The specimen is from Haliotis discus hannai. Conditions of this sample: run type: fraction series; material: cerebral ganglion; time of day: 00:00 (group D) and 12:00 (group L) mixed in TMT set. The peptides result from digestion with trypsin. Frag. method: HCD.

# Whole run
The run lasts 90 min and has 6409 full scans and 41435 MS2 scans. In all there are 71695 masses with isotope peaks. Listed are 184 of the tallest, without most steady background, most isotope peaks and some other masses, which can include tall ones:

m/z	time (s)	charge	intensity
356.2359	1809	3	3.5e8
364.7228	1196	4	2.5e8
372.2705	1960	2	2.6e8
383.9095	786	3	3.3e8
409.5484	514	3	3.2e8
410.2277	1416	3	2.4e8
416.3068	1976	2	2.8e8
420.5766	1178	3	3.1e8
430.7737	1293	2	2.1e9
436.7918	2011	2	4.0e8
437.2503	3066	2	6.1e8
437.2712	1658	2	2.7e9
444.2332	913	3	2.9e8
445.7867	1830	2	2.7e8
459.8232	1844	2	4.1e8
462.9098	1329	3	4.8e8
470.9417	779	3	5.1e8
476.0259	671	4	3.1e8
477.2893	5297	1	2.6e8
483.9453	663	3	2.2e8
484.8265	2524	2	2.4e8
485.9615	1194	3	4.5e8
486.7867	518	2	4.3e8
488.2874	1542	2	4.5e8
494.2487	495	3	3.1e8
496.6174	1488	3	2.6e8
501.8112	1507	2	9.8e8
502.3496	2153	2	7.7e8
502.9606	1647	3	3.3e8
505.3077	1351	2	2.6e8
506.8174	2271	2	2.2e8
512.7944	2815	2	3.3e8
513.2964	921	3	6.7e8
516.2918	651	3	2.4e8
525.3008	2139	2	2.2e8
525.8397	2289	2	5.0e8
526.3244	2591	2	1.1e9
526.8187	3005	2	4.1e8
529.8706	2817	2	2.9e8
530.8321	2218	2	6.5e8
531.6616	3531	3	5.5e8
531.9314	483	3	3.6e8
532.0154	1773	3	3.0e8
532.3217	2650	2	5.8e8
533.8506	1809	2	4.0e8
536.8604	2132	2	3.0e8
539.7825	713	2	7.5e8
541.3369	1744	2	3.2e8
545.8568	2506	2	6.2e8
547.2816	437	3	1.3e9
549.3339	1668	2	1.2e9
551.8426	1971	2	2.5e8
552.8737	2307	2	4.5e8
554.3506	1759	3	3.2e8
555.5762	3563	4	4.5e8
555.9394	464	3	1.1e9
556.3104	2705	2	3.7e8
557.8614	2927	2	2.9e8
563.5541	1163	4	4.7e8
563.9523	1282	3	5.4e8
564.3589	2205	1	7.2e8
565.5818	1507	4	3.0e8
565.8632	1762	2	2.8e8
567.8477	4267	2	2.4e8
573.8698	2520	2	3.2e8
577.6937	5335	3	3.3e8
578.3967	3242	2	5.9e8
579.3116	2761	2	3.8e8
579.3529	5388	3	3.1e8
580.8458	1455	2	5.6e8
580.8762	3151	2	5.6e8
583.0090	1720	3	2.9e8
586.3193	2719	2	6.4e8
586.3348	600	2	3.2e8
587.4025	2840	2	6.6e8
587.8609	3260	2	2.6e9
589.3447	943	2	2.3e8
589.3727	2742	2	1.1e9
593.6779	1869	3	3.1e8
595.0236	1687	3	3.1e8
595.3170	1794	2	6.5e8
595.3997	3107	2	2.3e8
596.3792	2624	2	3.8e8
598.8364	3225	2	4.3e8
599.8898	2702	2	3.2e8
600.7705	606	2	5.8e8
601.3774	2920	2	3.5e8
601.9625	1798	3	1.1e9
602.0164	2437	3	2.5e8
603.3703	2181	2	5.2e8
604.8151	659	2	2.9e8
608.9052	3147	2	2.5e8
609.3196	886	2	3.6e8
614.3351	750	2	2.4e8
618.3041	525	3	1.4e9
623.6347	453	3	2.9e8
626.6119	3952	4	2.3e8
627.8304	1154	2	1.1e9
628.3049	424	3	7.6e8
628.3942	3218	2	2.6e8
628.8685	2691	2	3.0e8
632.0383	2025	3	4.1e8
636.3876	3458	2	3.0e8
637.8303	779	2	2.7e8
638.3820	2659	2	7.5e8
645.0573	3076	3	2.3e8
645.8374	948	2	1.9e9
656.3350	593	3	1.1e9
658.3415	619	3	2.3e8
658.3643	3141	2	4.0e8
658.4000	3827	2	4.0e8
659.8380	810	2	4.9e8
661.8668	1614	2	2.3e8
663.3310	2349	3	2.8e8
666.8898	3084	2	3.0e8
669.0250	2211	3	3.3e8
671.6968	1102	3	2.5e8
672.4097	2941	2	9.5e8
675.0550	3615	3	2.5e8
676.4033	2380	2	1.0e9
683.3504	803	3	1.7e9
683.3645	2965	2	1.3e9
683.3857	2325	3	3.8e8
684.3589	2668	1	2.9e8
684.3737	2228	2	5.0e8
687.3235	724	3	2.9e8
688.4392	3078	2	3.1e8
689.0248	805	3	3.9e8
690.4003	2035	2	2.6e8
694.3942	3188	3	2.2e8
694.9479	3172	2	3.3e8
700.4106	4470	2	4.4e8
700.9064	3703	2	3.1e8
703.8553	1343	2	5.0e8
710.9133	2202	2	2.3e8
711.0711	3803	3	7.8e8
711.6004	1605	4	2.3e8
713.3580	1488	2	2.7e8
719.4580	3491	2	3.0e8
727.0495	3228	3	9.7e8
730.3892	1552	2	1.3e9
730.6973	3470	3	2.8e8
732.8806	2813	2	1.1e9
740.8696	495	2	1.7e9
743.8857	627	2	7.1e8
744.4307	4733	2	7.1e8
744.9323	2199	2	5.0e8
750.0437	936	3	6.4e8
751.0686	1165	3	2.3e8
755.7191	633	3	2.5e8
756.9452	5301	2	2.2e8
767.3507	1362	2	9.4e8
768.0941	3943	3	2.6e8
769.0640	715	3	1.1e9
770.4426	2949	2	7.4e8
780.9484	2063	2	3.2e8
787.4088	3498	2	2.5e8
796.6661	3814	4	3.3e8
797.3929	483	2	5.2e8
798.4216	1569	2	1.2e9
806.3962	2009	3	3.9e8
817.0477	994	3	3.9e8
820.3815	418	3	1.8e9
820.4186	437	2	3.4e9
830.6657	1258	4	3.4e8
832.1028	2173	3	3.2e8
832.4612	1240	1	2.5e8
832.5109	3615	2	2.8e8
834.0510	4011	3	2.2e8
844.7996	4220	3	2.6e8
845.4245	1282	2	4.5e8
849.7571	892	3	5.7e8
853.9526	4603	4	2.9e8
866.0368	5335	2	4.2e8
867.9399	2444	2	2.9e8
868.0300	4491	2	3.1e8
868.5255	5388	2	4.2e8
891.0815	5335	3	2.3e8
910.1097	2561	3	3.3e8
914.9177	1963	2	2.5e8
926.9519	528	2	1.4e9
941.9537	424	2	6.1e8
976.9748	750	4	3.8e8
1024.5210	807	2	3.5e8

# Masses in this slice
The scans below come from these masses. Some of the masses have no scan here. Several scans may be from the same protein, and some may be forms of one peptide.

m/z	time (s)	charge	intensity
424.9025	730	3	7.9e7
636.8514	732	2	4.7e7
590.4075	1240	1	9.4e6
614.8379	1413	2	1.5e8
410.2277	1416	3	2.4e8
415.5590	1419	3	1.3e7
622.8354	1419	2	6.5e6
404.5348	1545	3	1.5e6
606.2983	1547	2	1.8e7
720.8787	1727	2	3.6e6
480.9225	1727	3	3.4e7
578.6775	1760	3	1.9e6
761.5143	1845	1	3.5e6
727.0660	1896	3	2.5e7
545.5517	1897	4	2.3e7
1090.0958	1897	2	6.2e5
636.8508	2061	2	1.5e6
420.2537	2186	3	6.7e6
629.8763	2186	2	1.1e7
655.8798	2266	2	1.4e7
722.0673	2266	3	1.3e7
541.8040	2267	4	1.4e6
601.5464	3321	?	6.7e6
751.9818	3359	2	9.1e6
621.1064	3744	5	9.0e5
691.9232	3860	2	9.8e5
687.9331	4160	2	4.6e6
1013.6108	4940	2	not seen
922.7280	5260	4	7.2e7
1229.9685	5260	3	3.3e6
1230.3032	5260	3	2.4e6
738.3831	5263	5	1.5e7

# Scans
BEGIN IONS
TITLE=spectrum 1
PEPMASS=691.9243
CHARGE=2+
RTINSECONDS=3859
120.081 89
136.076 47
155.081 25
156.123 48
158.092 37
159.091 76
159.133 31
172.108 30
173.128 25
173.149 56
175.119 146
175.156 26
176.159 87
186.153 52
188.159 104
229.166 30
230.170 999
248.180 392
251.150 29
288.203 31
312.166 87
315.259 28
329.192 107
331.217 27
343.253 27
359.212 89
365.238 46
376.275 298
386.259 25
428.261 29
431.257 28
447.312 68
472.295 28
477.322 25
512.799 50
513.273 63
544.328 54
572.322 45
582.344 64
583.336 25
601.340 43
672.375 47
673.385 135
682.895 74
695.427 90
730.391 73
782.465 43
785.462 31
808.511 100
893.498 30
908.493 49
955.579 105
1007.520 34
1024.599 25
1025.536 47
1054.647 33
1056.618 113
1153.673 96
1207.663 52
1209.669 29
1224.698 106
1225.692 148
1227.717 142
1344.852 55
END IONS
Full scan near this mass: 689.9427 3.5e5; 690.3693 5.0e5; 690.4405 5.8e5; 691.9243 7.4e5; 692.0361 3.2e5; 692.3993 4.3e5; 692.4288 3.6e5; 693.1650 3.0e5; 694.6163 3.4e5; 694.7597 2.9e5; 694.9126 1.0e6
Peak assignments: y_1 +R 175.119; y_3 +PG 329.192; y_4 +V 428.261; y_10 1056.618; b_4 582.344; b_5 +I 695.427; b_6 +I 808.511; b_7 +F 955.579; b_8 +V 1054.647; y_1-NH3 158.092; y_3-NH3 312.166; imm(F) 120.081; intact tag 230.170
Putative peptide: [+229.1629]-PPASIIFVPGR
Match confidence: firm
Protein: Hemocyanin type 1 (A0A7R6RYX0, Haliotis discus)

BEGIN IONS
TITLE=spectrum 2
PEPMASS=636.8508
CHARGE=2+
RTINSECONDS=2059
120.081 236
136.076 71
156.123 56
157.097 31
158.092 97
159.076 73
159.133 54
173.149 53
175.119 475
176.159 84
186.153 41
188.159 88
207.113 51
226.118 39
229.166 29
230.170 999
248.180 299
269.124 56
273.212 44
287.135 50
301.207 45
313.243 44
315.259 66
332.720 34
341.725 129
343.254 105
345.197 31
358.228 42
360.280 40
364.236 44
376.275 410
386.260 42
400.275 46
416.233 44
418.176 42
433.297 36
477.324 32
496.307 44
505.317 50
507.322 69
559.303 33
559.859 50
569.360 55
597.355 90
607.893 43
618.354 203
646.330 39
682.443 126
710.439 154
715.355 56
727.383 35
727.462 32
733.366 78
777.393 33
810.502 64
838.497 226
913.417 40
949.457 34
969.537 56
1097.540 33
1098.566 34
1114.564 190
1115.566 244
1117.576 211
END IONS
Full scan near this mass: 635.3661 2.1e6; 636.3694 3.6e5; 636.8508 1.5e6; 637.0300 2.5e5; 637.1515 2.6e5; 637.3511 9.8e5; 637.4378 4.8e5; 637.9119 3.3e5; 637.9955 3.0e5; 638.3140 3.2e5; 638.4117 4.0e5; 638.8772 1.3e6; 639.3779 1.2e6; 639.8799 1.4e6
Peak assignments: y_1 +R 175.119; y_6 777.393; b_1 +[+229.1629]-L 343.254; b_2 +H[+15.9949] 496.307; b_3 +T 597.355; b_4 +I 710.439; b_5 +Q 838.497; b_6 +M 969.537; y_1-NH3 158.092; y_2-NH3 287.135; y_3-NH3 418.176; y_7-NH3 913.417; a_1 315.259; a_3 569.360; a_4 682.443; a_5 810.502; intact tag 230.170
Putative peptide: [+229.1629]-LH[+15.9949]TIQMER
Match confidence: good
Protein: Hemocyanin type 1 (A0A7R6RYX0, Haliotis discus)

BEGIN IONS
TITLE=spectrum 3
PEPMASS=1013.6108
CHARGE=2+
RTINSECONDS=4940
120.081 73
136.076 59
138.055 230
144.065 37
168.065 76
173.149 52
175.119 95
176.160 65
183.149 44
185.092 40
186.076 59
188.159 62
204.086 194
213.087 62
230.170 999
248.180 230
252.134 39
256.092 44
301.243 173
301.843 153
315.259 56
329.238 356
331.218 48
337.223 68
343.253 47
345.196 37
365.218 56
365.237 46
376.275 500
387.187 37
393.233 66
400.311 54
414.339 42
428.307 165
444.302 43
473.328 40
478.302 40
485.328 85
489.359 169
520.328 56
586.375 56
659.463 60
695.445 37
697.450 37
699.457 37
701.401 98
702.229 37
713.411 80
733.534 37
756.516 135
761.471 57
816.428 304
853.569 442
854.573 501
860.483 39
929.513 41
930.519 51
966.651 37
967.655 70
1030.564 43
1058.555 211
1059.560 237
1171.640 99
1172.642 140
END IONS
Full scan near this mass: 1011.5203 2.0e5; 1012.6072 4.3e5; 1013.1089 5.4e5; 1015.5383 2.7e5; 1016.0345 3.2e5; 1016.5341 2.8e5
Peak assignments: y_1 +K[+229.1629] 376.275; y_2 +L 489.359; y_4 +GI 659.463; y_5 +P 756.516; y_6 +P 853.569; y_7 +L 966.651; b_1 +[+229.1629]-V 329.238; b_2 +V 428.307; b_3 +G 485.328; b_4 +T 586.375; b_5 +D 701.401; b_6 +D 816.428; b_7 +I 929.513; b_8 +E 1058.555; b_9 +L 1171.640; a_1 301.243; a_2 400.311; a_8 1030.564; int. PPG 252.134; int. LPPG 365.218; int. PPGIL 478.302; intact tag 230.170; y_6 iso1 854.573; b_7 iso1 930.519; y_7 iso1 967.655; b_8 iso1 1059.560; b_9 iso1 1172.642
Putative peptide: [+229.1629]-VVGTDDIELPPGILK[+229.1629] selected as M+2
Match confidence: firm
Protein: Hemocyanin type 1 (A0A7R6RYX0, Haliotis discus)

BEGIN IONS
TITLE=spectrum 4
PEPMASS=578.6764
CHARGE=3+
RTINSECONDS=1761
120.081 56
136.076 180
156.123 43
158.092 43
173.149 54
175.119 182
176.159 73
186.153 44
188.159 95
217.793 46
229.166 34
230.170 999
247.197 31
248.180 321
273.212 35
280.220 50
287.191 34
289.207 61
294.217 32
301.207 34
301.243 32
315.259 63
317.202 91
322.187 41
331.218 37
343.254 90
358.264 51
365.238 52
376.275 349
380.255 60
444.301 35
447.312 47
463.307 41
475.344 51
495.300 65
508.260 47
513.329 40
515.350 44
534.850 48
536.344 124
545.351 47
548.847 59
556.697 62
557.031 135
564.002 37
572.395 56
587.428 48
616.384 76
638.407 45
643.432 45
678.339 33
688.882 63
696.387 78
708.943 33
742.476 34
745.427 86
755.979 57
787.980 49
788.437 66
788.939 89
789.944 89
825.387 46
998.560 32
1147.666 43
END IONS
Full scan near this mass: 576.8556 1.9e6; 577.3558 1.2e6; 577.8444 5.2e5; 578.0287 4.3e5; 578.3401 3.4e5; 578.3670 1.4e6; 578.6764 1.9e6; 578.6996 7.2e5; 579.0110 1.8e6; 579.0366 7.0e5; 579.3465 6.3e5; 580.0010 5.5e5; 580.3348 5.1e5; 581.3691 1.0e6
Peak assignments: y_1 +K[+229.1629] 376.275; y_4^2 +NLR 380.255; y_6^2 +TE 495.300; y_10^2 696.387; b_1 +[+229.1629]-L 343.254; b_2 +T 444.301; b_3 +T 545.351; b_4 +A 616.384; b_5 +E 745.427; y_1-H2O 358.264; y_2-NH3 515.350; y_4-NH3 742.476; a_1 315.259; intact tag 230.170
Putative peptide: [+229.1629]-LTTAETENLRK[+229.1629]
Match confidence: firm
Protein: Hemocyanin type 1 (A0A7R6RYX0, Haliotis discus)

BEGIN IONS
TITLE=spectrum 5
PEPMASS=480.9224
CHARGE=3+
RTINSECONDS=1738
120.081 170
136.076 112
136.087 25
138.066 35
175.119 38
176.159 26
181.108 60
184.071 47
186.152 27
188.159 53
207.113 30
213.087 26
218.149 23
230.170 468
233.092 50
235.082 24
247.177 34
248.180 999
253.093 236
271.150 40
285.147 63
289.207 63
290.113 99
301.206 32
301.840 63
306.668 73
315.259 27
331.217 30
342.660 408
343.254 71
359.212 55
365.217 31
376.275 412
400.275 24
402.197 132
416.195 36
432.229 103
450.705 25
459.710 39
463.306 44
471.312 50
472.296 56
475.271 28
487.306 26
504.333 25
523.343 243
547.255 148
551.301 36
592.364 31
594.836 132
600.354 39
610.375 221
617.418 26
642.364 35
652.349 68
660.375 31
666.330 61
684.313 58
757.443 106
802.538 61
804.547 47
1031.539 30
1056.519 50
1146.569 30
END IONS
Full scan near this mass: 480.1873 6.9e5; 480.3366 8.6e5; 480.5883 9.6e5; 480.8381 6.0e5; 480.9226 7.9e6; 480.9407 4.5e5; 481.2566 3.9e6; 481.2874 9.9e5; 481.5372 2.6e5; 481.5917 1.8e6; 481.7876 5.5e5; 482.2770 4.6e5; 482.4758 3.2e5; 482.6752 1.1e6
Peak assignments: y_1 +K[+229.1629] 376.275; y_2 +F 523.343; y_3 +S 610.375; y_4 +F 757.443; b_3^2 +[+229.1629]-HDS 285.147; b_4 +D 684.313; b_4^2 342.660; b_5^2 +F 416.195; b_6^2 +S 459.710; y_3-H2O 592.364; y_7-H2O 1056.519; b_6-H2O^2 450.705; imm(F) 120.081; intact tag 230.170
Putative peptide: [+229.1629]-HDSDFSFK[+229.1629]
Match confidence: good
Protein: Hemocyanin type 1 (A0A7R6RYX0, Haliotis discus)

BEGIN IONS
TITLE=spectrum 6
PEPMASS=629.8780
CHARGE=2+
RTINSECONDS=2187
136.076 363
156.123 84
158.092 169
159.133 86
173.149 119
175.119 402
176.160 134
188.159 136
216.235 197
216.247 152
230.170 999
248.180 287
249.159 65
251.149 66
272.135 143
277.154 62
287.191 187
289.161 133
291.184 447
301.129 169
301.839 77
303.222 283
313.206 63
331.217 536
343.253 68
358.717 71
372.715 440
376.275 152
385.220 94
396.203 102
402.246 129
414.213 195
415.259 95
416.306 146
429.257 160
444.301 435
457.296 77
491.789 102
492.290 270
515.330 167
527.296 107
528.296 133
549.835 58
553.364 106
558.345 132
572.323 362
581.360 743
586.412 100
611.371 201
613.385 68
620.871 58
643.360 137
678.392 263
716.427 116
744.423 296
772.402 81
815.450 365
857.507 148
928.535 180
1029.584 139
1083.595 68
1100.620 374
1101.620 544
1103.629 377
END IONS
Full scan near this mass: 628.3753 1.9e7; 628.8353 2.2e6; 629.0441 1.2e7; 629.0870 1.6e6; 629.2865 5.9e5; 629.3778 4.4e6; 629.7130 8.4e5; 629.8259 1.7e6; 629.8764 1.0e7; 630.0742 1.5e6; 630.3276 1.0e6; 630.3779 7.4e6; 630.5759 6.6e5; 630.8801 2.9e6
Peak assignments: y_1 +R 175.119; y_3 +GG 289.161; y_4 +I 402.246; y_5 +L 515.330; y_6 +Y 678.392; y_7 +H 815.450; y_8 +I 928.535; b_1 +[+229.1629]-T 331.217; b_2 +I 444.301; b_3 +H 581.360; b_4 +Y 744.423; b_4^2 372.715; b_5 +L 857.507; b_5^2 429.257; y_1-NH3 158.092; y_3-NH3 272.135; y_4-NH3 385.220; a_1 303.222; a_2 416.306; a_3 553.364; a_4 716.427; parent-H2O^2 620.871; int. YL-CO 249.159; int. IH 251.149; int. YL 277.154; int. HY 301.129; int. IHY 414.213; int. IHYL 527.296; imm(Y) 136.076; intact tag 230.170
Putative peptide: [+229.1629]-TIHYLIGGR
Match confidence: firm
Protein: Hemocyanin type 1 (A0A7R6RYX0, Haliotis discus)

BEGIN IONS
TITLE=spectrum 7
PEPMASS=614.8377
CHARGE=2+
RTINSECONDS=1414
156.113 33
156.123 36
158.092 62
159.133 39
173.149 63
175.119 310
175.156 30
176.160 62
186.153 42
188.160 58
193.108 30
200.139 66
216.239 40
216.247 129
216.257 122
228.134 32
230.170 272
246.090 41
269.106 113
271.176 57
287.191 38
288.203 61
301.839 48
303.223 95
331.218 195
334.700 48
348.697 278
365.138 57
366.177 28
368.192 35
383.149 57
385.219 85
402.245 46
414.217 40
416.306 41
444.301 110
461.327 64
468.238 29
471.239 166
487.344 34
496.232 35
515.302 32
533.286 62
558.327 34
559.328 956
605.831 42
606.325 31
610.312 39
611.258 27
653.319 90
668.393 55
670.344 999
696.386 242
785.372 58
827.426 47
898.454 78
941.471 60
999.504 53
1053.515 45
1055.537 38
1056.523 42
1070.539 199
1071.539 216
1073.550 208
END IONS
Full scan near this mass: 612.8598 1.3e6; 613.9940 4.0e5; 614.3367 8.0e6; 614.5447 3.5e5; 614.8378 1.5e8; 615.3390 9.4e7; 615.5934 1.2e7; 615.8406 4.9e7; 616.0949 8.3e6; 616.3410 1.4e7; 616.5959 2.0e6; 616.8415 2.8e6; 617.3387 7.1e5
Peak assignments: y_1 +R 175.119; y_2 +L 288.203; y_3 +N 402.245; y_4 +M 533.286; y_5 +H 670.344; y_6 +D 785.372; y_7 +L 898.454; b_1 +[+229.1629]-T 331.218; b_2 +L 444.301; b_3 +D 559.328; b_4 +H 696.386; b_4^2 348.697; b_5 +M 827.426; b_5^2 414.217; b_6 +N 941.471; b_6^2 471.239; y_1-NH3 158.092; y_2-NH3 271.176; y_3-NH3 385.219; y_5-NH3 653.319; a_1 303.223; a_2 416.306; a_4 668.393; parent-H2O^2 605.831; parent-NH3^2 606.325; int. NL-CO 200.139; int. NL 228.134; int. MN 246.090; int. HM 269.106; int. LDH 366.177; int. HMN 383.149; int. HMNL 496.232; intact tag 230.170
Putative peptide: [+229.1629]-TLDHMNLR
Match confidence: firm
Protein: Hemocyanin type 1 (A0A7R6RYX0, Haliotis discus)

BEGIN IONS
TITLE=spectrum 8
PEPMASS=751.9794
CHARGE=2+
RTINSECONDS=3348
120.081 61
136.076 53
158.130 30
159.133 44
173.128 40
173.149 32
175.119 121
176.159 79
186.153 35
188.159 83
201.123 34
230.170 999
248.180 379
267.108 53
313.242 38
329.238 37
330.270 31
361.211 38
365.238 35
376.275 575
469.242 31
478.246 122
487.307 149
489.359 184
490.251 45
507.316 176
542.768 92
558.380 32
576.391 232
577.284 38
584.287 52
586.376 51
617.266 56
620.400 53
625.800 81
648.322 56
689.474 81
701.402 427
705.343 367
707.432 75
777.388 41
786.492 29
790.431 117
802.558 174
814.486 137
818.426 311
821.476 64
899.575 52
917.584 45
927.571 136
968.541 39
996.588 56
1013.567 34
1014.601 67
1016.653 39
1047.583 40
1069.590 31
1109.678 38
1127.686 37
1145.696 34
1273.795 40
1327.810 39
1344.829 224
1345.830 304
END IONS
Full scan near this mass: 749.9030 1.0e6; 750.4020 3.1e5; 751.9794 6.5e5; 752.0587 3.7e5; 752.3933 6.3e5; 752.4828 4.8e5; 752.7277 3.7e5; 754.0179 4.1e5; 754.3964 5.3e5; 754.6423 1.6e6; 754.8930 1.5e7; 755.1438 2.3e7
Peak assignments: y_1 +K[+229.1629] 376.275; y_2 +L 489.359; y_3 +S 576.391; y_4 +L 689.474; y_5 +L 802.558; y_6 +D 917.584; y_7 +V 1016.653; y_8 +E 1145.696; b_2 +K[+229.1629]E 487.307; b_3 +V 586.376; b_4 +D 701.402; b_5 +L 814.486; b_6 +L 927.571; b_7 +S 1014.601; b_8 +L 1127.686; y_6-H2O 899.575; b_7-H2O 996.588; b_8-H2O 1109.678; a_1 330.270; a_3 558.380; a_5 786.492; intact tag 230.170
Putative peptide: K[+229.1629]EVDLLSLK[+229.1629]
Match confidence: fair
Other contenders: [+229.1629]-KEVDLLSLK[+229.1629], speculative
Protein: Hemocyanin type 1 (A0A7R6RYX0, Haliotis discus)

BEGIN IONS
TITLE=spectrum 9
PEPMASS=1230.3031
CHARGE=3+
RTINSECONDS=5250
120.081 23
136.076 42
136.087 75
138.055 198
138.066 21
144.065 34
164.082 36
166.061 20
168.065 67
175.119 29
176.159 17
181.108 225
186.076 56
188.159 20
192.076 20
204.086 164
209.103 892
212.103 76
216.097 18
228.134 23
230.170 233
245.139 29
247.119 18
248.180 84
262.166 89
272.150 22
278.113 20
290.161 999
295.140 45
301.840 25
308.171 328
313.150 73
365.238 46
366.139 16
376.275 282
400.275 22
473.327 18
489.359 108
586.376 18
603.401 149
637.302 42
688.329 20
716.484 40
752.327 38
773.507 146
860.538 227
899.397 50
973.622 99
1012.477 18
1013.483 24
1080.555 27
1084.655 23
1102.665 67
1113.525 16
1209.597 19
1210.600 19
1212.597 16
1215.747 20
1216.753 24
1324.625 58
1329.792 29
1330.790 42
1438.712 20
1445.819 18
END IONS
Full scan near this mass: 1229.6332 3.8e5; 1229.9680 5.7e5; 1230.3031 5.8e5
Peak assignments: y_1 +K[+229.1629] 376.275; y_2 +L 489.359; y_3 +N 603.401; y_4 +L 716.484; y_5 +G 773.507; y_6 +S 860.538; y_7 +I 973.622; y_8 +E 1102.665; y_9 +L 1215.747; y_10 +N 1329.792; y_3-NH3 586.376; y_8-H2O 1084.655; int. PNT-H2O 295.140; int. PNT 313.150; int. PNTLFD 688.329; imm(F) 120.081; imm(Y) 136.076; intact tag 230.170; y_9 iso1 1216.753; y_10 iso1 1330.790
Putative peptide: [+229.1629]-HAVPNTLFDYEDLGYNYDNLEISGLNLK[+229.1629] selected as M+3
Match confidence: good
Protein: Hemocyanin type 1 (A0A7R6RYX0, Haliotis discus)

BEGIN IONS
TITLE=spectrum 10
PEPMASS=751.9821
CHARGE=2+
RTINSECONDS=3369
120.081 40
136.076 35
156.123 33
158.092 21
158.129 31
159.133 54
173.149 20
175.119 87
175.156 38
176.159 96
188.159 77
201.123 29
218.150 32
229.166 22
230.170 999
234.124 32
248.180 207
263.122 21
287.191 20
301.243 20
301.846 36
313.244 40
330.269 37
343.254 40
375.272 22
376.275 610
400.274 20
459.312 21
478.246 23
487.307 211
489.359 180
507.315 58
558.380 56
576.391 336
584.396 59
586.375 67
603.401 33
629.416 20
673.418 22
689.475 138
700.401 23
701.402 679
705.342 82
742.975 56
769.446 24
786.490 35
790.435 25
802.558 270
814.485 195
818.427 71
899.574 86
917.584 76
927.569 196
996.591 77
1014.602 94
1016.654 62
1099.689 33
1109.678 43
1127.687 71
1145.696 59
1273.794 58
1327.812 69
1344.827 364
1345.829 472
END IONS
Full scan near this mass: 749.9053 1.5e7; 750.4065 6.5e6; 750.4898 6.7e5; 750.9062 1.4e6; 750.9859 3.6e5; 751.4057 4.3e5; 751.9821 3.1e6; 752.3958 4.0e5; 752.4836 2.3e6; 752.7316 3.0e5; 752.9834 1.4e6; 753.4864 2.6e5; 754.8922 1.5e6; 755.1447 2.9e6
Peak assignments: y_1 +K[+229.1629] 376.275; y_2 +L 489.359; y_3 +S 576.391; y_4 +L 689.475; y_5 +L 802.558; y_6 +D 917.584; y_7 +V 1016.654; y_8 +E 1145.696; b_2 +K[+229.1629]E 487.307; b_3 +V 586.375; b_4 +D 701.402; b_5 +L 814.485; b_6 +L 927.569; b_7 +S 1014.602; b_8 +L 1127.687; y_6-H2O 899.574; b_7-H2O 996.591; b_8-H2O 1109.678; a_1 330.269; a_2 459.312; a_3 558.380; a_5 786.490; a_8 1099.689; parent-H2O^2 742.975; int. LS 201.123; intact tag 230.170
Putative peptide: K[+229.1629]EVDLLSLK[+229.1629]
Match confidence: fair
Other contenders: [+229.1629]-KEVDLLSLK[+229.1629], speculative
Protein: Hemocyanin type 1 (A0A7R6RYX0, Haliotis discus)

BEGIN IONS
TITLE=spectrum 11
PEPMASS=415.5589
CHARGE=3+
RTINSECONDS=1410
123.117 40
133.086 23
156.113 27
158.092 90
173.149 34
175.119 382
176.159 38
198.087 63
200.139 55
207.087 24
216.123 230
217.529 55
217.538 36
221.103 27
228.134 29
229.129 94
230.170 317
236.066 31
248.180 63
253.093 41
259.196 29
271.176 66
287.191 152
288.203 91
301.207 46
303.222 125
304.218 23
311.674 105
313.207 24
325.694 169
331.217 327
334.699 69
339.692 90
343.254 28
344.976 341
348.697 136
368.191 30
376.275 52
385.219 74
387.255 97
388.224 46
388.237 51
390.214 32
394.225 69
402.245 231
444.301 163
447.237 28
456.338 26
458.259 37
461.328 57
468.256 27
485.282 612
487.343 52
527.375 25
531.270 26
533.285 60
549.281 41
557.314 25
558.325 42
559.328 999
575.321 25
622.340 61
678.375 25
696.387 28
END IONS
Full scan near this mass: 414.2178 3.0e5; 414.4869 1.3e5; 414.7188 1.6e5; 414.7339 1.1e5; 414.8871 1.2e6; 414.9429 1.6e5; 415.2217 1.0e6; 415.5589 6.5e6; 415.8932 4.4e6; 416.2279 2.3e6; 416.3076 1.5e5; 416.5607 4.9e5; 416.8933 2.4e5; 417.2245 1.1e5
Compared with scan 7, this peptide measures about 15.99 Da heavier. Recurring here: that scan's b_1, b_2, b_3, b_4, b_4^2, y_1, y_2 and y_3. Moved by the same mass: scan 7's y_4 to 549.281.
Peak assignments: y_1 +R 175.119; y_2 +L 288.203; y_3 +N 402.245; y_4 +M[+15.9949] 549.281; b_1 +[+229.1629]-T 331.217; b_2 +L 444.301; b_3 +D 559.328; b_4 +H 696.387; b_4^2 348.697; y_1-NH3 158.092; y_2-NH3 271.176; y_3-NH3 385.219; y_4-CH4SO 485.282; y_4-H2O 531.270; y_5-CH4SO 622.340; b_4-H2O 678.375; b_4-H2O^2 339.692; a_1 303.222; parent-CH4SO^3 394.225; int. NL-CO 200.139; int. NL 228.134; int. DH 253.093; intact tag 230.170
Putative peptide: [+229.1629]-TLDHM[+15.9949]NLR
Match confidence: firm
Protein: Hemocyanin type 1 (A0A7R6RYX0, Haliotis discus)

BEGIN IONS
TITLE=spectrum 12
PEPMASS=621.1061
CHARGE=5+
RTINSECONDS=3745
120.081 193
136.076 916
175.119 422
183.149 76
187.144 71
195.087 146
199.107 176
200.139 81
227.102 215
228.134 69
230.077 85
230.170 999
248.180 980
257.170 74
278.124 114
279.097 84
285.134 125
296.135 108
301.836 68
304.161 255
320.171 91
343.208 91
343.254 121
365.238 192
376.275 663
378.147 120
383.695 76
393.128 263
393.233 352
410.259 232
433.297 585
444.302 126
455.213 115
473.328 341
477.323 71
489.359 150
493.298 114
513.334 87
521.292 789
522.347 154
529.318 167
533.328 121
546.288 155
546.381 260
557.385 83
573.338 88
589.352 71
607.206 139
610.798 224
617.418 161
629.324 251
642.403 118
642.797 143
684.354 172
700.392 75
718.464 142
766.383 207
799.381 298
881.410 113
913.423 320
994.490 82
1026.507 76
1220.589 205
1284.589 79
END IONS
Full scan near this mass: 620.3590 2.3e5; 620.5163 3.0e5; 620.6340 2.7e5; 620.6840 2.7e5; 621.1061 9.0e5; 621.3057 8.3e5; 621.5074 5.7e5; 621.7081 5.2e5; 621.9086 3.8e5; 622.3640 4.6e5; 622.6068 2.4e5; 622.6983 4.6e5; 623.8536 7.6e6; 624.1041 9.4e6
Peak assignments: y_1 +R 175.119; y_2 +E 304.161; y_4 +LE 546.288; y_10 1284.589; y_10^2 642.797; b_1 +[+229.1629]-Y 393.233; b_2 +Q 521.292; b_3 +Y 684.354; b_4 +D 799.381; b_5 +N 913.423; b_6 +L 1026.507; y_5-CH4SO 629.324; y_6-CH4SO 766.383; y_7-CH4SO 881.410; y_8-CH4SO 994.490; y_10-CH4SO 1220.589; y_10-CH4SO^2 610.798; a_1 365.238; a_2 493.298; int. GHT-H2O 278.124; int. GHT 296.135; int. PELD 455.213; imm(F) 120.081; imm(Y) 136.076; intact tag 230.170
Putative peptide: [+229.1629]-YQYDNLVFHGHTIPELDHM[+15.9949]LEER
Match confidence: fair
Other contenders: [+229.1629]-YQYDNLVFHGHTIP[+15.9949]ELDHMLEER, speculative; [+229.1629]-YQYDNLVFHGHTIPELDH[+15.9949]MLEER, speculative
Protein: Hemocyanin type 1 (A0A7R6RYX0, Haliotis discus)

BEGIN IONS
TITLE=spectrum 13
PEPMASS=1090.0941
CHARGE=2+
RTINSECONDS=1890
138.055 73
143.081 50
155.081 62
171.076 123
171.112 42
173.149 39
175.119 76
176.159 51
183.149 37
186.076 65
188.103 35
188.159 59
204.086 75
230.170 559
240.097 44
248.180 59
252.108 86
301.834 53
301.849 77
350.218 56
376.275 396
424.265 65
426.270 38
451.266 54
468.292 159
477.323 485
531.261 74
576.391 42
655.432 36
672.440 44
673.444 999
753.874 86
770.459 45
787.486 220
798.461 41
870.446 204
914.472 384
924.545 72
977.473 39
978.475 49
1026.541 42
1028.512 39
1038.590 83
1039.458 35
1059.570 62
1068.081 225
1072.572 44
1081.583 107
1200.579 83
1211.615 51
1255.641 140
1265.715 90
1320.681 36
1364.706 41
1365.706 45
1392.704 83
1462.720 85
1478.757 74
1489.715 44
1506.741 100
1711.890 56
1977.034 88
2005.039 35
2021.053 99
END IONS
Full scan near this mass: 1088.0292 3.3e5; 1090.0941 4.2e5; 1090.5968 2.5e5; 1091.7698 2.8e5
Peak assignments: y_1 +K[+229.1629] 376.275; y_2 +T 477.323; y_3 +V 576.391; y_4 +P 673.444; y_5 +N 787.486; y_6 +H 924.545; y_7 +N 1038.590; y_9 +NI 1265.715; y_13 1711.890; b_4 468.292; b_8 914.472; b_9 +N 1028.512; b_11 +IN 1255.641; b_12 +H 1392.704; b_13 +N 1506.741; b_13^2 753.874; y_4-H2O 655.432; y_5-NH3 770.459; b_4-NH3 451.266; b_13-NH3 1489.715; a_2 171.112; a_12 1364.706; parent-NH3^2 1081.583; int. NH 252.108; intact tag 230.170; a_12 iso1 1365.706
Putative peptide: TPLRPFSDNINHNPVTK[+229.1629]
Match confidence: firm
Protein: Hemocyanin type 1 (A0A7R6RYX0, Haliotis discus)

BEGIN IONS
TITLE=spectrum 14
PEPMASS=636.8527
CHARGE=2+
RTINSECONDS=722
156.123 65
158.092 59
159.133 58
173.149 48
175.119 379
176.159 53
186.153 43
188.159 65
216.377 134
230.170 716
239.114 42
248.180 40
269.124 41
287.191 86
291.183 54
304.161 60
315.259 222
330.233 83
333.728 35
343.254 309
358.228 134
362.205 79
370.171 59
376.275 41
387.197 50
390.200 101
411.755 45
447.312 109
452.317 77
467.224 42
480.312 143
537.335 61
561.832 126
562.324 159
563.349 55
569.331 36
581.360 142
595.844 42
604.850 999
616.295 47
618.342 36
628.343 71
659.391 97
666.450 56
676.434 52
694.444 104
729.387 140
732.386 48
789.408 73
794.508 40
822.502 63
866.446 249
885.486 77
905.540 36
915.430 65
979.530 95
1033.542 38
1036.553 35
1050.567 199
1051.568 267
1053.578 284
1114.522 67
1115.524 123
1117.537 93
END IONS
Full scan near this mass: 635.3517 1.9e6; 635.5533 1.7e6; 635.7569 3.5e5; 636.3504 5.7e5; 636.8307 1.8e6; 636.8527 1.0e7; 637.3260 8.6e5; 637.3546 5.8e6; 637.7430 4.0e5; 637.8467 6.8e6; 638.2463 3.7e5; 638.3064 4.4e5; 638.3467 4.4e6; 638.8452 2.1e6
Peak assignments: y_1 +R 175.119; y_2 +E 304.161; b_1 +[+229.1629]-L 343.254; b_2 +H 480.312; b_3 +T 581.360; b_4 +I 694.444; b_5 +Q 822.502; b_5^2 411.755; y_1-NH3 158.092; y_3-CH4SO 387.197; y_5-CH4SO 628.343; y_6-CH4SO 729.387; y_7-CH4SO 866.446; b_3-H2O 563.349; b_4-H2O 676.434; b_6-CH4SO 905.540; a_1 315.259; a_2 452.317; a_4 666.450; a_5 794.508; parent-CH4SO^2 604.850; intact tag 230.170
Putative peptide: [+229.1629]-LHTIQM[+15.9949]ER
Match confidence: firm
Protein: Hemocyanin type 1 (A0A7R6RYX0, Haliotis discus)

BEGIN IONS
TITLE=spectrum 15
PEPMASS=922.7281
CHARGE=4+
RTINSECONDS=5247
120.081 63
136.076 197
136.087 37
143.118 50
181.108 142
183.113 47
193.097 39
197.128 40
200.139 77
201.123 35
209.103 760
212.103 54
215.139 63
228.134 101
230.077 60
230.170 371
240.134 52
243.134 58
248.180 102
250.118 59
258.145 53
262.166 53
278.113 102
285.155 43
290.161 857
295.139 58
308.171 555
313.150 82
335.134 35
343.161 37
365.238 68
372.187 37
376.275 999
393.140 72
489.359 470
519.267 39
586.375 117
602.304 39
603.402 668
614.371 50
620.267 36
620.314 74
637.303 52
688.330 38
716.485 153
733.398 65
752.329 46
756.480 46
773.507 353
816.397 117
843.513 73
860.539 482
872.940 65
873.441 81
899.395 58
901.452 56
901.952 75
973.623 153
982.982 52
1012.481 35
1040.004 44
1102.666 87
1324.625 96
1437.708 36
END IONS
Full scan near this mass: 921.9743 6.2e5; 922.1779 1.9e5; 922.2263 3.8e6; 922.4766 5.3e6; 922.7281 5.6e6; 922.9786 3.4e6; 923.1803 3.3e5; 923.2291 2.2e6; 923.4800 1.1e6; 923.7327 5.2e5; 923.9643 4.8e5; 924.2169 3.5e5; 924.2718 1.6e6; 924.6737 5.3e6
Peak assignments: y_1 +K[+229.1629] 376.275; y_2 +L 489.359; y_3 +N 603.402; y_4 +L 716.485; y_5 +G 773.507; y_6 +S 860.539; y_7 +I 973.623; y_8 +E 1102.666; b_12^2 816.397; b_13^2 +L 872.940; b_14^2 +G 901.452; b_15^2 +Y 982.982; b_16^2 +N 1040.004; y_3-NH3 586.375; y_5-NH3 756.480; y_6-NH3 843.513; int. IS-H2O 183.113; int. VP 197.128; int. NL-CO 200.139; int. IS 201.123; int. PN 212.103; int. TL 215.139; int. NL 228.134; int. DN 230.077; int. ISG-H2O 240.134; int. LE 243.134; int. YN-CO 250.118; int. ISG 258.145; int. YN 278.113; int. GLN 285.155; int. PNT-H2O 295.139; int. PNT 313.150; int. GYN 335.134; int. DNL 343.161; int. SGLN 372.187; int. NYD 393.140; int. PNTLFD 688.330; imm(F) 120.081; imm(Y) 136.076; intact tag 230.170; b_13^2 iso1 873.441; b_14^2 iso1 901.952
Putative peptide: [+229.1629]-HAVPNTLFDYEDLGYNYDNLEISGLNLK[+229.1629] selected as M+2
Match confidence: good
Protein: Hemocyanin type 1 (A0A7R6RYX0, Haliotis discus)

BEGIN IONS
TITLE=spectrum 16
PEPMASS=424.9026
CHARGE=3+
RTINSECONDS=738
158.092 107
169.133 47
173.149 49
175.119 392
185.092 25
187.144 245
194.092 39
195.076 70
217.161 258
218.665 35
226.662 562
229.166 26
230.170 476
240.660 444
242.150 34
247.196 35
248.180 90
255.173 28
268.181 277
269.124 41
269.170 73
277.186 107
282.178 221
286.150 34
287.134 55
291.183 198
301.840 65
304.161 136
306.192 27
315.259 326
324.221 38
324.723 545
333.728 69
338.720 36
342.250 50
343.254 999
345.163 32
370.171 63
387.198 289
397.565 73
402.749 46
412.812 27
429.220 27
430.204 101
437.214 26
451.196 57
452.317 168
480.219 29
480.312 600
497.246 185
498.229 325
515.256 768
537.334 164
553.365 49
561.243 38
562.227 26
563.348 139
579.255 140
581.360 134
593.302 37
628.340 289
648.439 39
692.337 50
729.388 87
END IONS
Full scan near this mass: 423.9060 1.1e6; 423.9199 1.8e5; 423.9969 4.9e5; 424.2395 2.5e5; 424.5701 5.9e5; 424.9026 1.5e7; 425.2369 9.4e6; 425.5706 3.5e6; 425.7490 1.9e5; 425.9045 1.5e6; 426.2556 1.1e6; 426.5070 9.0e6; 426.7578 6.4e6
Same neutral mass as scan 14, in a different charge state and at about the same time. Shared peaks include that scan's b_1, b_2, b_3, y_1 and y_2.
Peak assignments: y_1 +R 175.119; y_2 +E 304.161; y_3 +M[+15.9949] 451.196; y_4 +Q 579.255; y_5 +I 692.337; b_1 +[+229.1629]-L 343.254; b_2 +H 480.312; b_2^2 240.660; b_3 +T 581.360; b_3^2 291.183; y_1-NH3 158.092; y_2-H2O 286.150; y_2-NH3 287.134; y_3-CH4SO 387.198; y_4-CH4SO 515.256; y_4-H2O 561.243; y_4-NH3 562.227; y_5-CH4SO 628.340; y_6-CH4SO 729.388; b_3-H2O 563.348; b_3-H2O^2 282.178; b_4-H2O^2 338.720; b_5-H2O^2 402.749; a_1 315.259; a_2 452.317; a_3 553.365; int. IQ 242.150; intact tag 230.170
Putative peptide: [+229.1629]-LHTIQM[+15.9949]ER
Match confidence: firm
Protein: Hemocyanin type 1 (A0A7R6RYX0, Haliotis discus)

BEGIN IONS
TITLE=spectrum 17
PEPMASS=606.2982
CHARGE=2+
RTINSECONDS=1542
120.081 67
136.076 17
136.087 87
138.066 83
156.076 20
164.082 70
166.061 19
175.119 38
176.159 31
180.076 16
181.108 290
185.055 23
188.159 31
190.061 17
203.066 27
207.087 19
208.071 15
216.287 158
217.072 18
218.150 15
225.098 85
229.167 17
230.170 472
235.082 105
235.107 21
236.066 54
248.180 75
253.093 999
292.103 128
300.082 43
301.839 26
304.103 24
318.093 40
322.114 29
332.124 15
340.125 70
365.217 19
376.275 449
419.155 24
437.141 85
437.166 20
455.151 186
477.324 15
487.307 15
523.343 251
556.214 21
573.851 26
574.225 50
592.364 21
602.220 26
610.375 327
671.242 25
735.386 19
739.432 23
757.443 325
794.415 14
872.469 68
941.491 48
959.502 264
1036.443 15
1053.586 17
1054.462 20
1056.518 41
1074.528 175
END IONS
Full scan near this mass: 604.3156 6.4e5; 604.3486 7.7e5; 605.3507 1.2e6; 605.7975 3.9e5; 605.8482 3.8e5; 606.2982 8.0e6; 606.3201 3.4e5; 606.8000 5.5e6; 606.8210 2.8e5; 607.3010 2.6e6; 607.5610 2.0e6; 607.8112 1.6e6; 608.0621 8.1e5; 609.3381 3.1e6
Against scan 5, this peptide measures about 229.16 Da lighter. Shared peaks include that scan's y_1, y_2, y_3 and y_4. Shifted by that mass: scan 5's b_4 to 455.151.
Peak assignments: y_1 +K[+229.1629] 376.275; y_2 +F 523.343; y_3 +S 610.375; y_4 +F 757.443; y_5 +D 872.469; y_6 +S 959.502; y_7 +D 1074.528; b_2 +HD 253.093; b_3 +S 340.125; b_4 +D 455.151; b_5 +F 602.220; y_3-H2O 592.364; y_4-H2O 739.432; y_6-H2O 941.491; y_7-H2O 1056.518; b_2-H2O 235.082; b_3-H2O 322.114; b_4-H2O 437.141; b_6-H2O 671.242; a_2 225.098; a_5 574.225; int. DS-H2O 185.055; int. DS 203.066; int. FS 235.107; int. DSD-H2O 300.082; int. DSD 318.093; int. SDFS 437.166; imm(F) 120.081; intact tag 230.170
Putative peptide: HDSDFSFK[+229.1629]
Match confidence: firm
Protein: Hemocyanin type 1 (A0A7R6RYX0, Haliotis discus)

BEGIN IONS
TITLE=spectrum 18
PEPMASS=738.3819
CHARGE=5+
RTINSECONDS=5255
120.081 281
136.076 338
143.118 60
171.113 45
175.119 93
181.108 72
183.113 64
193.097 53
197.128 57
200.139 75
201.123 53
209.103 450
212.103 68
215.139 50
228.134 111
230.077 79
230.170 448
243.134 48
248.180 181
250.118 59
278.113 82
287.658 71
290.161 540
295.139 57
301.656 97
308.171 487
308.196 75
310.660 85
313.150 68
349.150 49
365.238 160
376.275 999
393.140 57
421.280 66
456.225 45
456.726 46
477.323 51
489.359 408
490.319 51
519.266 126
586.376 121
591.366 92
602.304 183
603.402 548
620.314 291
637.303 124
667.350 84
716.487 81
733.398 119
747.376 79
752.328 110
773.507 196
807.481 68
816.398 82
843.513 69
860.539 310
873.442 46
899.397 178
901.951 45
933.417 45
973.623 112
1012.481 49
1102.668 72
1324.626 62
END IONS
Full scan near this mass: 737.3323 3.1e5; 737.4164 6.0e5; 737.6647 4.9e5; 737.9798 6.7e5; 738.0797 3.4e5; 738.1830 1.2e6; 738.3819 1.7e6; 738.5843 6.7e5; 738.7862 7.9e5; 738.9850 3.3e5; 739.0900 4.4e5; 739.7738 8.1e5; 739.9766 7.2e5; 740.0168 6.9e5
Peak assignments: y_1 +K[+229.1629] 376.275; y_2 +L 489.359; y_3 +N 603.402; y_4 +L 716.487; y_5 +G 773.507; y_6 +S 860.539; y_7 +I 973.623; y_8 +E 1102.668; b_12^2 816.398; y_3-NH3 586.376; y_6-NH3 843.513; int. PNT-H2O 295.139; int. PNT 313.150; int. NYD 393.140; imm(F) 120.081; imm(Y) 136.076; intact tag 230.170
Putative peptide: [+229.1629]-HAVPNTLFDYEDLGYNYDNLEISGLNLK[+229.1629] selected as M+2
Match confidence: fair
Other contenders: [+229.1629]-HAVPNTLFDYEDLGYN[+0.9840]YDNLEISGLNLK[+229.1629] selected as M+1, speculative; [+229.1629]-HAVPNTLFDYEDLGYNYDN[+0.9840]LEISGLNLK[+229.1629] selected as M+1, speculative; [+229.1629]-HAVPN[+0.9840]TLFDYEDLGYNYDNLEISGLNLK[+229.1629] selected as M+1, speculative
Protein: Hemocyanin type 1 (A0A7R6RYX0, Haliotis discus)

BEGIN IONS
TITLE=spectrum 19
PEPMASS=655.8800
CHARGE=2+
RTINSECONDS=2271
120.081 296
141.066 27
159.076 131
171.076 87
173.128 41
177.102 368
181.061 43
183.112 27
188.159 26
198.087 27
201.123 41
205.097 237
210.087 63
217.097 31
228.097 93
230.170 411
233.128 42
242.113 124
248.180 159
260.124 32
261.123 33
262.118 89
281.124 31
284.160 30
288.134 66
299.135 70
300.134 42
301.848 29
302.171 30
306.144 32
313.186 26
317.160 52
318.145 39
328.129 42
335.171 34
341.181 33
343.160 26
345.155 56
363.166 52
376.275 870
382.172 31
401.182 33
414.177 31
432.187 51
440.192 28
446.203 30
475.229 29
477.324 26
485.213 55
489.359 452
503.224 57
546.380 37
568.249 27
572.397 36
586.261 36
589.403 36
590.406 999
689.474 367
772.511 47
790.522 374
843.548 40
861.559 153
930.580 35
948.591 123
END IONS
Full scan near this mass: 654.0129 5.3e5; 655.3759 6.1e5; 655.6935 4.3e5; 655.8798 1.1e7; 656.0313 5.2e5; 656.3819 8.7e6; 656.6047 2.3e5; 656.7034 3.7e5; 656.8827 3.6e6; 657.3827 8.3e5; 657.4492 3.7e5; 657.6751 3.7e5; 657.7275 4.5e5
Peak assignments: y_1 +K[+229.1629] 376.275; y_2 +L 489.359; y_3 +T 590.406; y_4 +V 689.474; y_5 +T 790.522; y_6 +A 861.559; y_7 +S 948.591; b_2 +GF 205.097; b_3 +G 262.118; b_4 +T 363.166; y_3-H2O 572.397; y_5-H2O 772.511; y_6-H2O 843.548; y_7-H2O 930.580; b_4-H2O 345.155; b_5-H2O 432.187; b_6-H2O 503.224; a_2 177.102; a_4 335.171; int. GT-H2O 141.066; int. GT 159.076; int. TV-CO 173.128; int. TV-H2O 183.112; int. TV 201.123; int. TSA-H2O 242.113; int. TSA 260.124; int. TVT-H2O 284.160; int. FGT-H2O 288.134; int. TVT 302.171; int. FGT 306.144; imm(F) 120.081; intact tag 230.170
Putative peptide: GFGTSATVTLK[+229.1629]
Match confidence: firm
Protein: Hemocyanin type 1 (A0A7R6RYX0, Haliotis discus)

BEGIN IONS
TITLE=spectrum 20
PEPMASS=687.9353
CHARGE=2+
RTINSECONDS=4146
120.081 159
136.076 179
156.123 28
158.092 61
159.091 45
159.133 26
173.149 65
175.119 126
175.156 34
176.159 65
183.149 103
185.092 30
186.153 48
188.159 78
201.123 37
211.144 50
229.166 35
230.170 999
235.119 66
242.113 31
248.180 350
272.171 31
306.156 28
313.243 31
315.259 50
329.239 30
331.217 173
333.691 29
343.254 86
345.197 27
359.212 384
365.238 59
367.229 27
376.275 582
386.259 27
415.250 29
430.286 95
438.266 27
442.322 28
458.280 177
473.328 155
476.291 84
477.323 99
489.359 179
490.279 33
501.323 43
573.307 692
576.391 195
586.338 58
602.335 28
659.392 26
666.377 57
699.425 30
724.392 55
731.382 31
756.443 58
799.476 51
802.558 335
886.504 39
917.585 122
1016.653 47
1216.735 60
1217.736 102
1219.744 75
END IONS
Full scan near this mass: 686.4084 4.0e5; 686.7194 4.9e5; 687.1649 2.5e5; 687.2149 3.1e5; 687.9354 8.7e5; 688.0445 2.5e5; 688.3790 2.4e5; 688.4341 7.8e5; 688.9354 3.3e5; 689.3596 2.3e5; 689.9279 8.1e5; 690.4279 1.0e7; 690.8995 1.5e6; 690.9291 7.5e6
Peak assignments: y_1 +K[+229.1629] 376.275; y_2 +L 489.359; y_3 +S 576.391; y_5 +LL 802.558; y_6 +D 917.585; y_7 +V 1016.653; b_1 +[+229.1629]-E 359.212; b_2 +V 458.280; b_3 +D 573.307; b_5 +LL 799.476; b_6 +S 886.504; a_1 331.217; a_2 430.286; int. LS 201.123; intact tag 230.170
Putative peptide: [+229.1629]-EVDLLSLK[+229.1629]
Match confidence: good
Protein: Hemocyanin type 1 (A0A7R6RYX0, Haliotis discus)

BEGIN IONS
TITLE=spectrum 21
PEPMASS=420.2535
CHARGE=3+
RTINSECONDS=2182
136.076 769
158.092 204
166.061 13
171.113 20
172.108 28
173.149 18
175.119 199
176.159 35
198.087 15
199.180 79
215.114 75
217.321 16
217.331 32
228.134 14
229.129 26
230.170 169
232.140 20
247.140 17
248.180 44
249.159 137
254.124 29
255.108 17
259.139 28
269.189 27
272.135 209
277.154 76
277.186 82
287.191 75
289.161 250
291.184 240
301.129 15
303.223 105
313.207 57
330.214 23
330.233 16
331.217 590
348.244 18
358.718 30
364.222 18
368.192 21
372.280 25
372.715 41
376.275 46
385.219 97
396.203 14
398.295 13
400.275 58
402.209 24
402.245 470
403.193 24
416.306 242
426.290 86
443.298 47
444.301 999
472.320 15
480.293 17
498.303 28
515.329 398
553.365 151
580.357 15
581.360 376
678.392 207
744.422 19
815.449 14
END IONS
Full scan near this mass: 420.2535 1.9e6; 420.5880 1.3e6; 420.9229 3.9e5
The same neutral mass as scan 6, at another charge and at about the same time. Recurring here: that scan's b_4, b_4^2, y_1, y_3, y_4, y_5, y_6 and y_7.
Peak assignments: y_1 +R 175.119; y_2 +G 232.140; y_3 +G 289.161; y_4 +I 402.245; y_5 +L 515.329; y_6 +Y 678.392; y_7 +H 815.449; b_1 +[+229.1629]-T 331.217; b_2 +I 444.301; b_3 +H 581.360; b_3^2 291.184; b_4 +Y 744.422; b_4^2 372.715; y_1-NH3 158.092; y_2-NH3 215.114; y_3-NH3 272.135; y_4-NH3 385.219; y_5-NH3 498.303; b_2-H2O 426.290; a_1 303.223; a_2 416.306; a_3 553.365; int. IG 171.113; int. IGG 228.134; int. YL-CO 249.159; int. YL 277.154; int. HY 301.129; imm(Y) 136.076; intact tag 230.170
Putative peptide: [+229.1629]-TIHYLIGGR
Match confidence: firm
Protein: Hemocyanin type 1 (A0A7R6RYX0, Haliotis discus)

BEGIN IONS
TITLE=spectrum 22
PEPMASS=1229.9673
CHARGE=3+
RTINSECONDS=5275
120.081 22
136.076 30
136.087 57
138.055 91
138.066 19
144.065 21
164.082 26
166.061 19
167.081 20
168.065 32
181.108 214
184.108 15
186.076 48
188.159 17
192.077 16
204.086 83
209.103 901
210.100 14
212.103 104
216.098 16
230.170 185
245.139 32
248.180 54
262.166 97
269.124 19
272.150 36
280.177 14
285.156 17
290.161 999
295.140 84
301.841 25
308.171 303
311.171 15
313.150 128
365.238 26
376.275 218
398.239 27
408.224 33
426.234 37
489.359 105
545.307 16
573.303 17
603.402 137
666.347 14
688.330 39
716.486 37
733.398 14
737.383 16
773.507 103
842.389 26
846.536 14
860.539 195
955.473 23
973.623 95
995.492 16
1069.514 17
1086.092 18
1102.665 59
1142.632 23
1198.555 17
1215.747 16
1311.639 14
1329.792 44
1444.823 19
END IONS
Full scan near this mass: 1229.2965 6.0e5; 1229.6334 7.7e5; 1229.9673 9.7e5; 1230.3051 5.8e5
Peak assignments: y_1 +K[+229.1629] 376.275; y_2 +L 489.359; y_3 +N 603.402; y_4 +L 716.486; y_5 +G 773.507; y_6 +S 860.539; y_7 +I 973.623; y_8 +E 1102.665; y_9 +L 1215.747; y_10 +N 1329.792; y_11 +D 1444.823; int. GLN 285.156; int. PNT-H2O 295.140; int. VPN 311.171; int. PNT 313.150; int. GLNL 398.239; int. PNTL 426.234; int. PNTLF 573.303; int. PNTLFD 688.330; imm(F) 120.081; imm(Y) 136.076; intact tag 230.170
Putative peptide: [+229.1629]-HAVPNTLFDYEDLGYNYDNLEISGLNLK[+229.1629] selected as M+2
Match confidence: good
Protein: Hemocyanin type 1 (A0A7R6RYX0, Haliotis discus)

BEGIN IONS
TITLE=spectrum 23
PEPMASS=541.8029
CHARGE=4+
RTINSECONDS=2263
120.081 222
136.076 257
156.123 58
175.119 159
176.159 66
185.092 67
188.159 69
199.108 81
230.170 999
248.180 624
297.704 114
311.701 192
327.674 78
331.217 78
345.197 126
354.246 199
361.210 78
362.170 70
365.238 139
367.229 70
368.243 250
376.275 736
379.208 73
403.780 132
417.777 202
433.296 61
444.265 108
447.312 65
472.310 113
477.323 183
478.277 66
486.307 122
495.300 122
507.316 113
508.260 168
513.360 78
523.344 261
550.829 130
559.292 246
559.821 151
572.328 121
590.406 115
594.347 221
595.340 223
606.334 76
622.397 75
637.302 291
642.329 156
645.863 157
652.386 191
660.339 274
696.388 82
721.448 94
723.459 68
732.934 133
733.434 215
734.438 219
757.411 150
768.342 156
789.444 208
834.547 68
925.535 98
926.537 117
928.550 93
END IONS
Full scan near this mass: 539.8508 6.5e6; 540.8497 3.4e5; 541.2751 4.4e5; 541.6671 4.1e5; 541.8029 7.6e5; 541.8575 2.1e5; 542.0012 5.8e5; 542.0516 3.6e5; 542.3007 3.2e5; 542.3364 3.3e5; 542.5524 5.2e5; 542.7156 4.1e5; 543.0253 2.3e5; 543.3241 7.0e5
Compared with scan 4, this peptide measures about 430.18 Da heavier. Shared peaks include that scan's y_1, y_6^2 and y_10^2. Moved by the same mass, divided by the ion's charge: scan 4's y_4^2 to 595.340 (y_8^2 here).
Peak assignments: y_1 +K[+229.1629] 376.275; y_6^2 495.300; y_7^2 +E 559.821; y_8^2 +A 595.340; y_9^2 +T 645.863; y_10^2 +T 696.388; b_1 +[+229.1629]-D 345.197; b_2 +V 444.265; b_3 +N[+0.9840] 559.292; b_4 +T 660.339; b_4-H2O 642.329; intact tag 230.170
Putative peptide: [+229.1629]-DVN[+0.9840]TLTTAETENLRK[+229.1629]
Match confidence: firm
Protein: Hemocyanin type 1 (A0A7R6RYX0, Haliotis discus)

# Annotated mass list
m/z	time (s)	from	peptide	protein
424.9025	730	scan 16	[+229.1629]-LHTIQM[+15.9949]ER	Hemocyanin type 1 (A0A7R6RYX0)
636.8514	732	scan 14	[+229.1629]-LHTIQM[+15.9949]ER	Hemocyanin type 1 (A0A7R6RYX0)
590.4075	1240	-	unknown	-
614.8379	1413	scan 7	[+229.1629]-TLDHMNLR	Hemocyanin type 1 (A0A7R6RYX0)
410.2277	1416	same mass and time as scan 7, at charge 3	[+229.1629]-TLDHMNLR	Hemocyanin type 1 (A0A7R6RYX0)
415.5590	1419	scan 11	[+229.1629]-TLDHM[+15.9949]NLR	Hemocyanin type 1 (A0A7R6RYX0)
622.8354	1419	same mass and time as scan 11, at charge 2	[+229.1629]-TLDHM[+15.9949]NLR	Hemocyanin type 1 (A0A7R6RYX0)
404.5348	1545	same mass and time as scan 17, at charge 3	HDSDFSFK[+229.1629]	Hemocyanin type 1 (A0A7R6RYX0)
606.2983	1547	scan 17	HDSDFSFK[+229.1629]	Hemocyanin type 1 (A0A7R6RYX0)
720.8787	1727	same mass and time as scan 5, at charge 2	[+229.1629]-HDSDFSFK[+229.1629]	Hemocyanin type 1 (A0A7R6RYX0)
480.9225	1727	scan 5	[+229.1629]-HDSDFSFK[+229.1629]	Hemocyanin type 1 (A0A7R6RYX0)
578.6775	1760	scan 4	[+229.1629]-LTTAETENLRK[+229.1629]	Hemocyanin type 1 (A0A7R6RYX0)
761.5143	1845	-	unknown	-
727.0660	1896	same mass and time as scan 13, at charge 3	TPLRPFSDNINHNPVTK[+229.1629]	Hemocyanin type 1 (A0A7R6RYX0)
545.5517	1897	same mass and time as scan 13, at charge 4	TPLRPFSDNINHNPVTK[+229.1629]	Hemocyanin type 1 (A0A7R6RYX0)
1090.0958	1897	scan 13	TPLRPFSDNINHNPVTK[+229.1629]	Hemocyanin type 1 (A0A7R6RYX0)
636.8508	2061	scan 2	[+229.1629]-LH[+15.9949]TIQMER	Hemocyanin type 1 (A0A7R6RYX0)
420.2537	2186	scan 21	[+229.1629]-TIHYLIGGR	Hemocyanin type 1 (A0A7R6RYX0)
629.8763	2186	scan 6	[+229.1629]-TIHYLIGGR	Hemocyanin type 1 (A0A7R6RYX0)
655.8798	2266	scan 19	GFGTSATVTLK[+229.1629]	Hemocyanin type 1 (A0A7R6RYX0)
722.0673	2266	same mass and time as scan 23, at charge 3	[+229.1629]-DVN[+0.9840]TLTTAETENLRK[+229.1629]	Hemocyanin type 1 (A0A7R6RYX0)
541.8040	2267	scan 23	[+229.1629]-DVN[+0.9840]TLTTAETENLRK[+229.1629]	Hemocyanin type 1 (A0A7R6RYX0)
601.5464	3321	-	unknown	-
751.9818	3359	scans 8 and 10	K[+229.1629]EVDLLSLK[+229.1629] (site uncertain)	Hemocyanin type 1 (A0A7R6RYX0)
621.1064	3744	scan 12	[+229.1629]-YQYDNLVFHGHTIPELDHM[+15.9949]LEER (site uncertain)	Hemocyanin type 1 (A0A7R6RYX0)
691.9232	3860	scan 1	[+229.1629]-PPASIIFVPGR	Hemocyanin type 1 (A0A7R6RYX0)
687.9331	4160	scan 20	[+229.1629]-EVDLLSLK[+229.1629]	Hemocyanin type 1 (A0A7R6RYX0)
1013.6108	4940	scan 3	[+229.1629]-VVGTDDIELPPGILK[+229.1629] selected as M+2	Hemocyanin type 1 (A0A7R6RYX0)
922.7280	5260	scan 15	[+229.1629]-HAVPNTLFDYEDLGYNYDNLEISGLNLK[+229.1629] selected as M+2	Hemocyanin type 1 (A0A7R6RYX0)
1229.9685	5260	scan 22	[+229.1629]-HAVPNTLFDYEDLGYNYDNLEISGLNLK[+229.1629] selected as M+2	Hemocyanin type 1 (A0A7R6RYX0)
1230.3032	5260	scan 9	[+229.1629]-HAVPNTLFDYEDLGYNYDNLEISGLNLK[+229.1629] selected as M+3	Hemocyanin type 1 (A0A7R6RYX0)
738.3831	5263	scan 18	[+229.1629]-HAVPNTLFDYEDLGYNYDNLEISGLNLK[+229.1629] selected as M+2 (uncertain)	Hemocyanin type 1 (A0A7R6RYX0)

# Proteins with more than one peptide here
- Scans 1, 2, 3, 4, 5, 6, 7, 8, 9, 10, 11, 12, 13, 14, 15, 16, 17, 18, 19, 20, 21, 22 and 23: 14 peptides of Hemocyanin type 1 (A0A7R6RYX0, Haliotis discus). These scans cover residues 2000-2010, 2048-2055, 2080-2090, 2281-2289, 2361-2388, 2526-2540, 2753-2769, 2785-2807, 2877-2884, 2887-2901, 2933-2941 and 2999-3006 of its 3420 residues.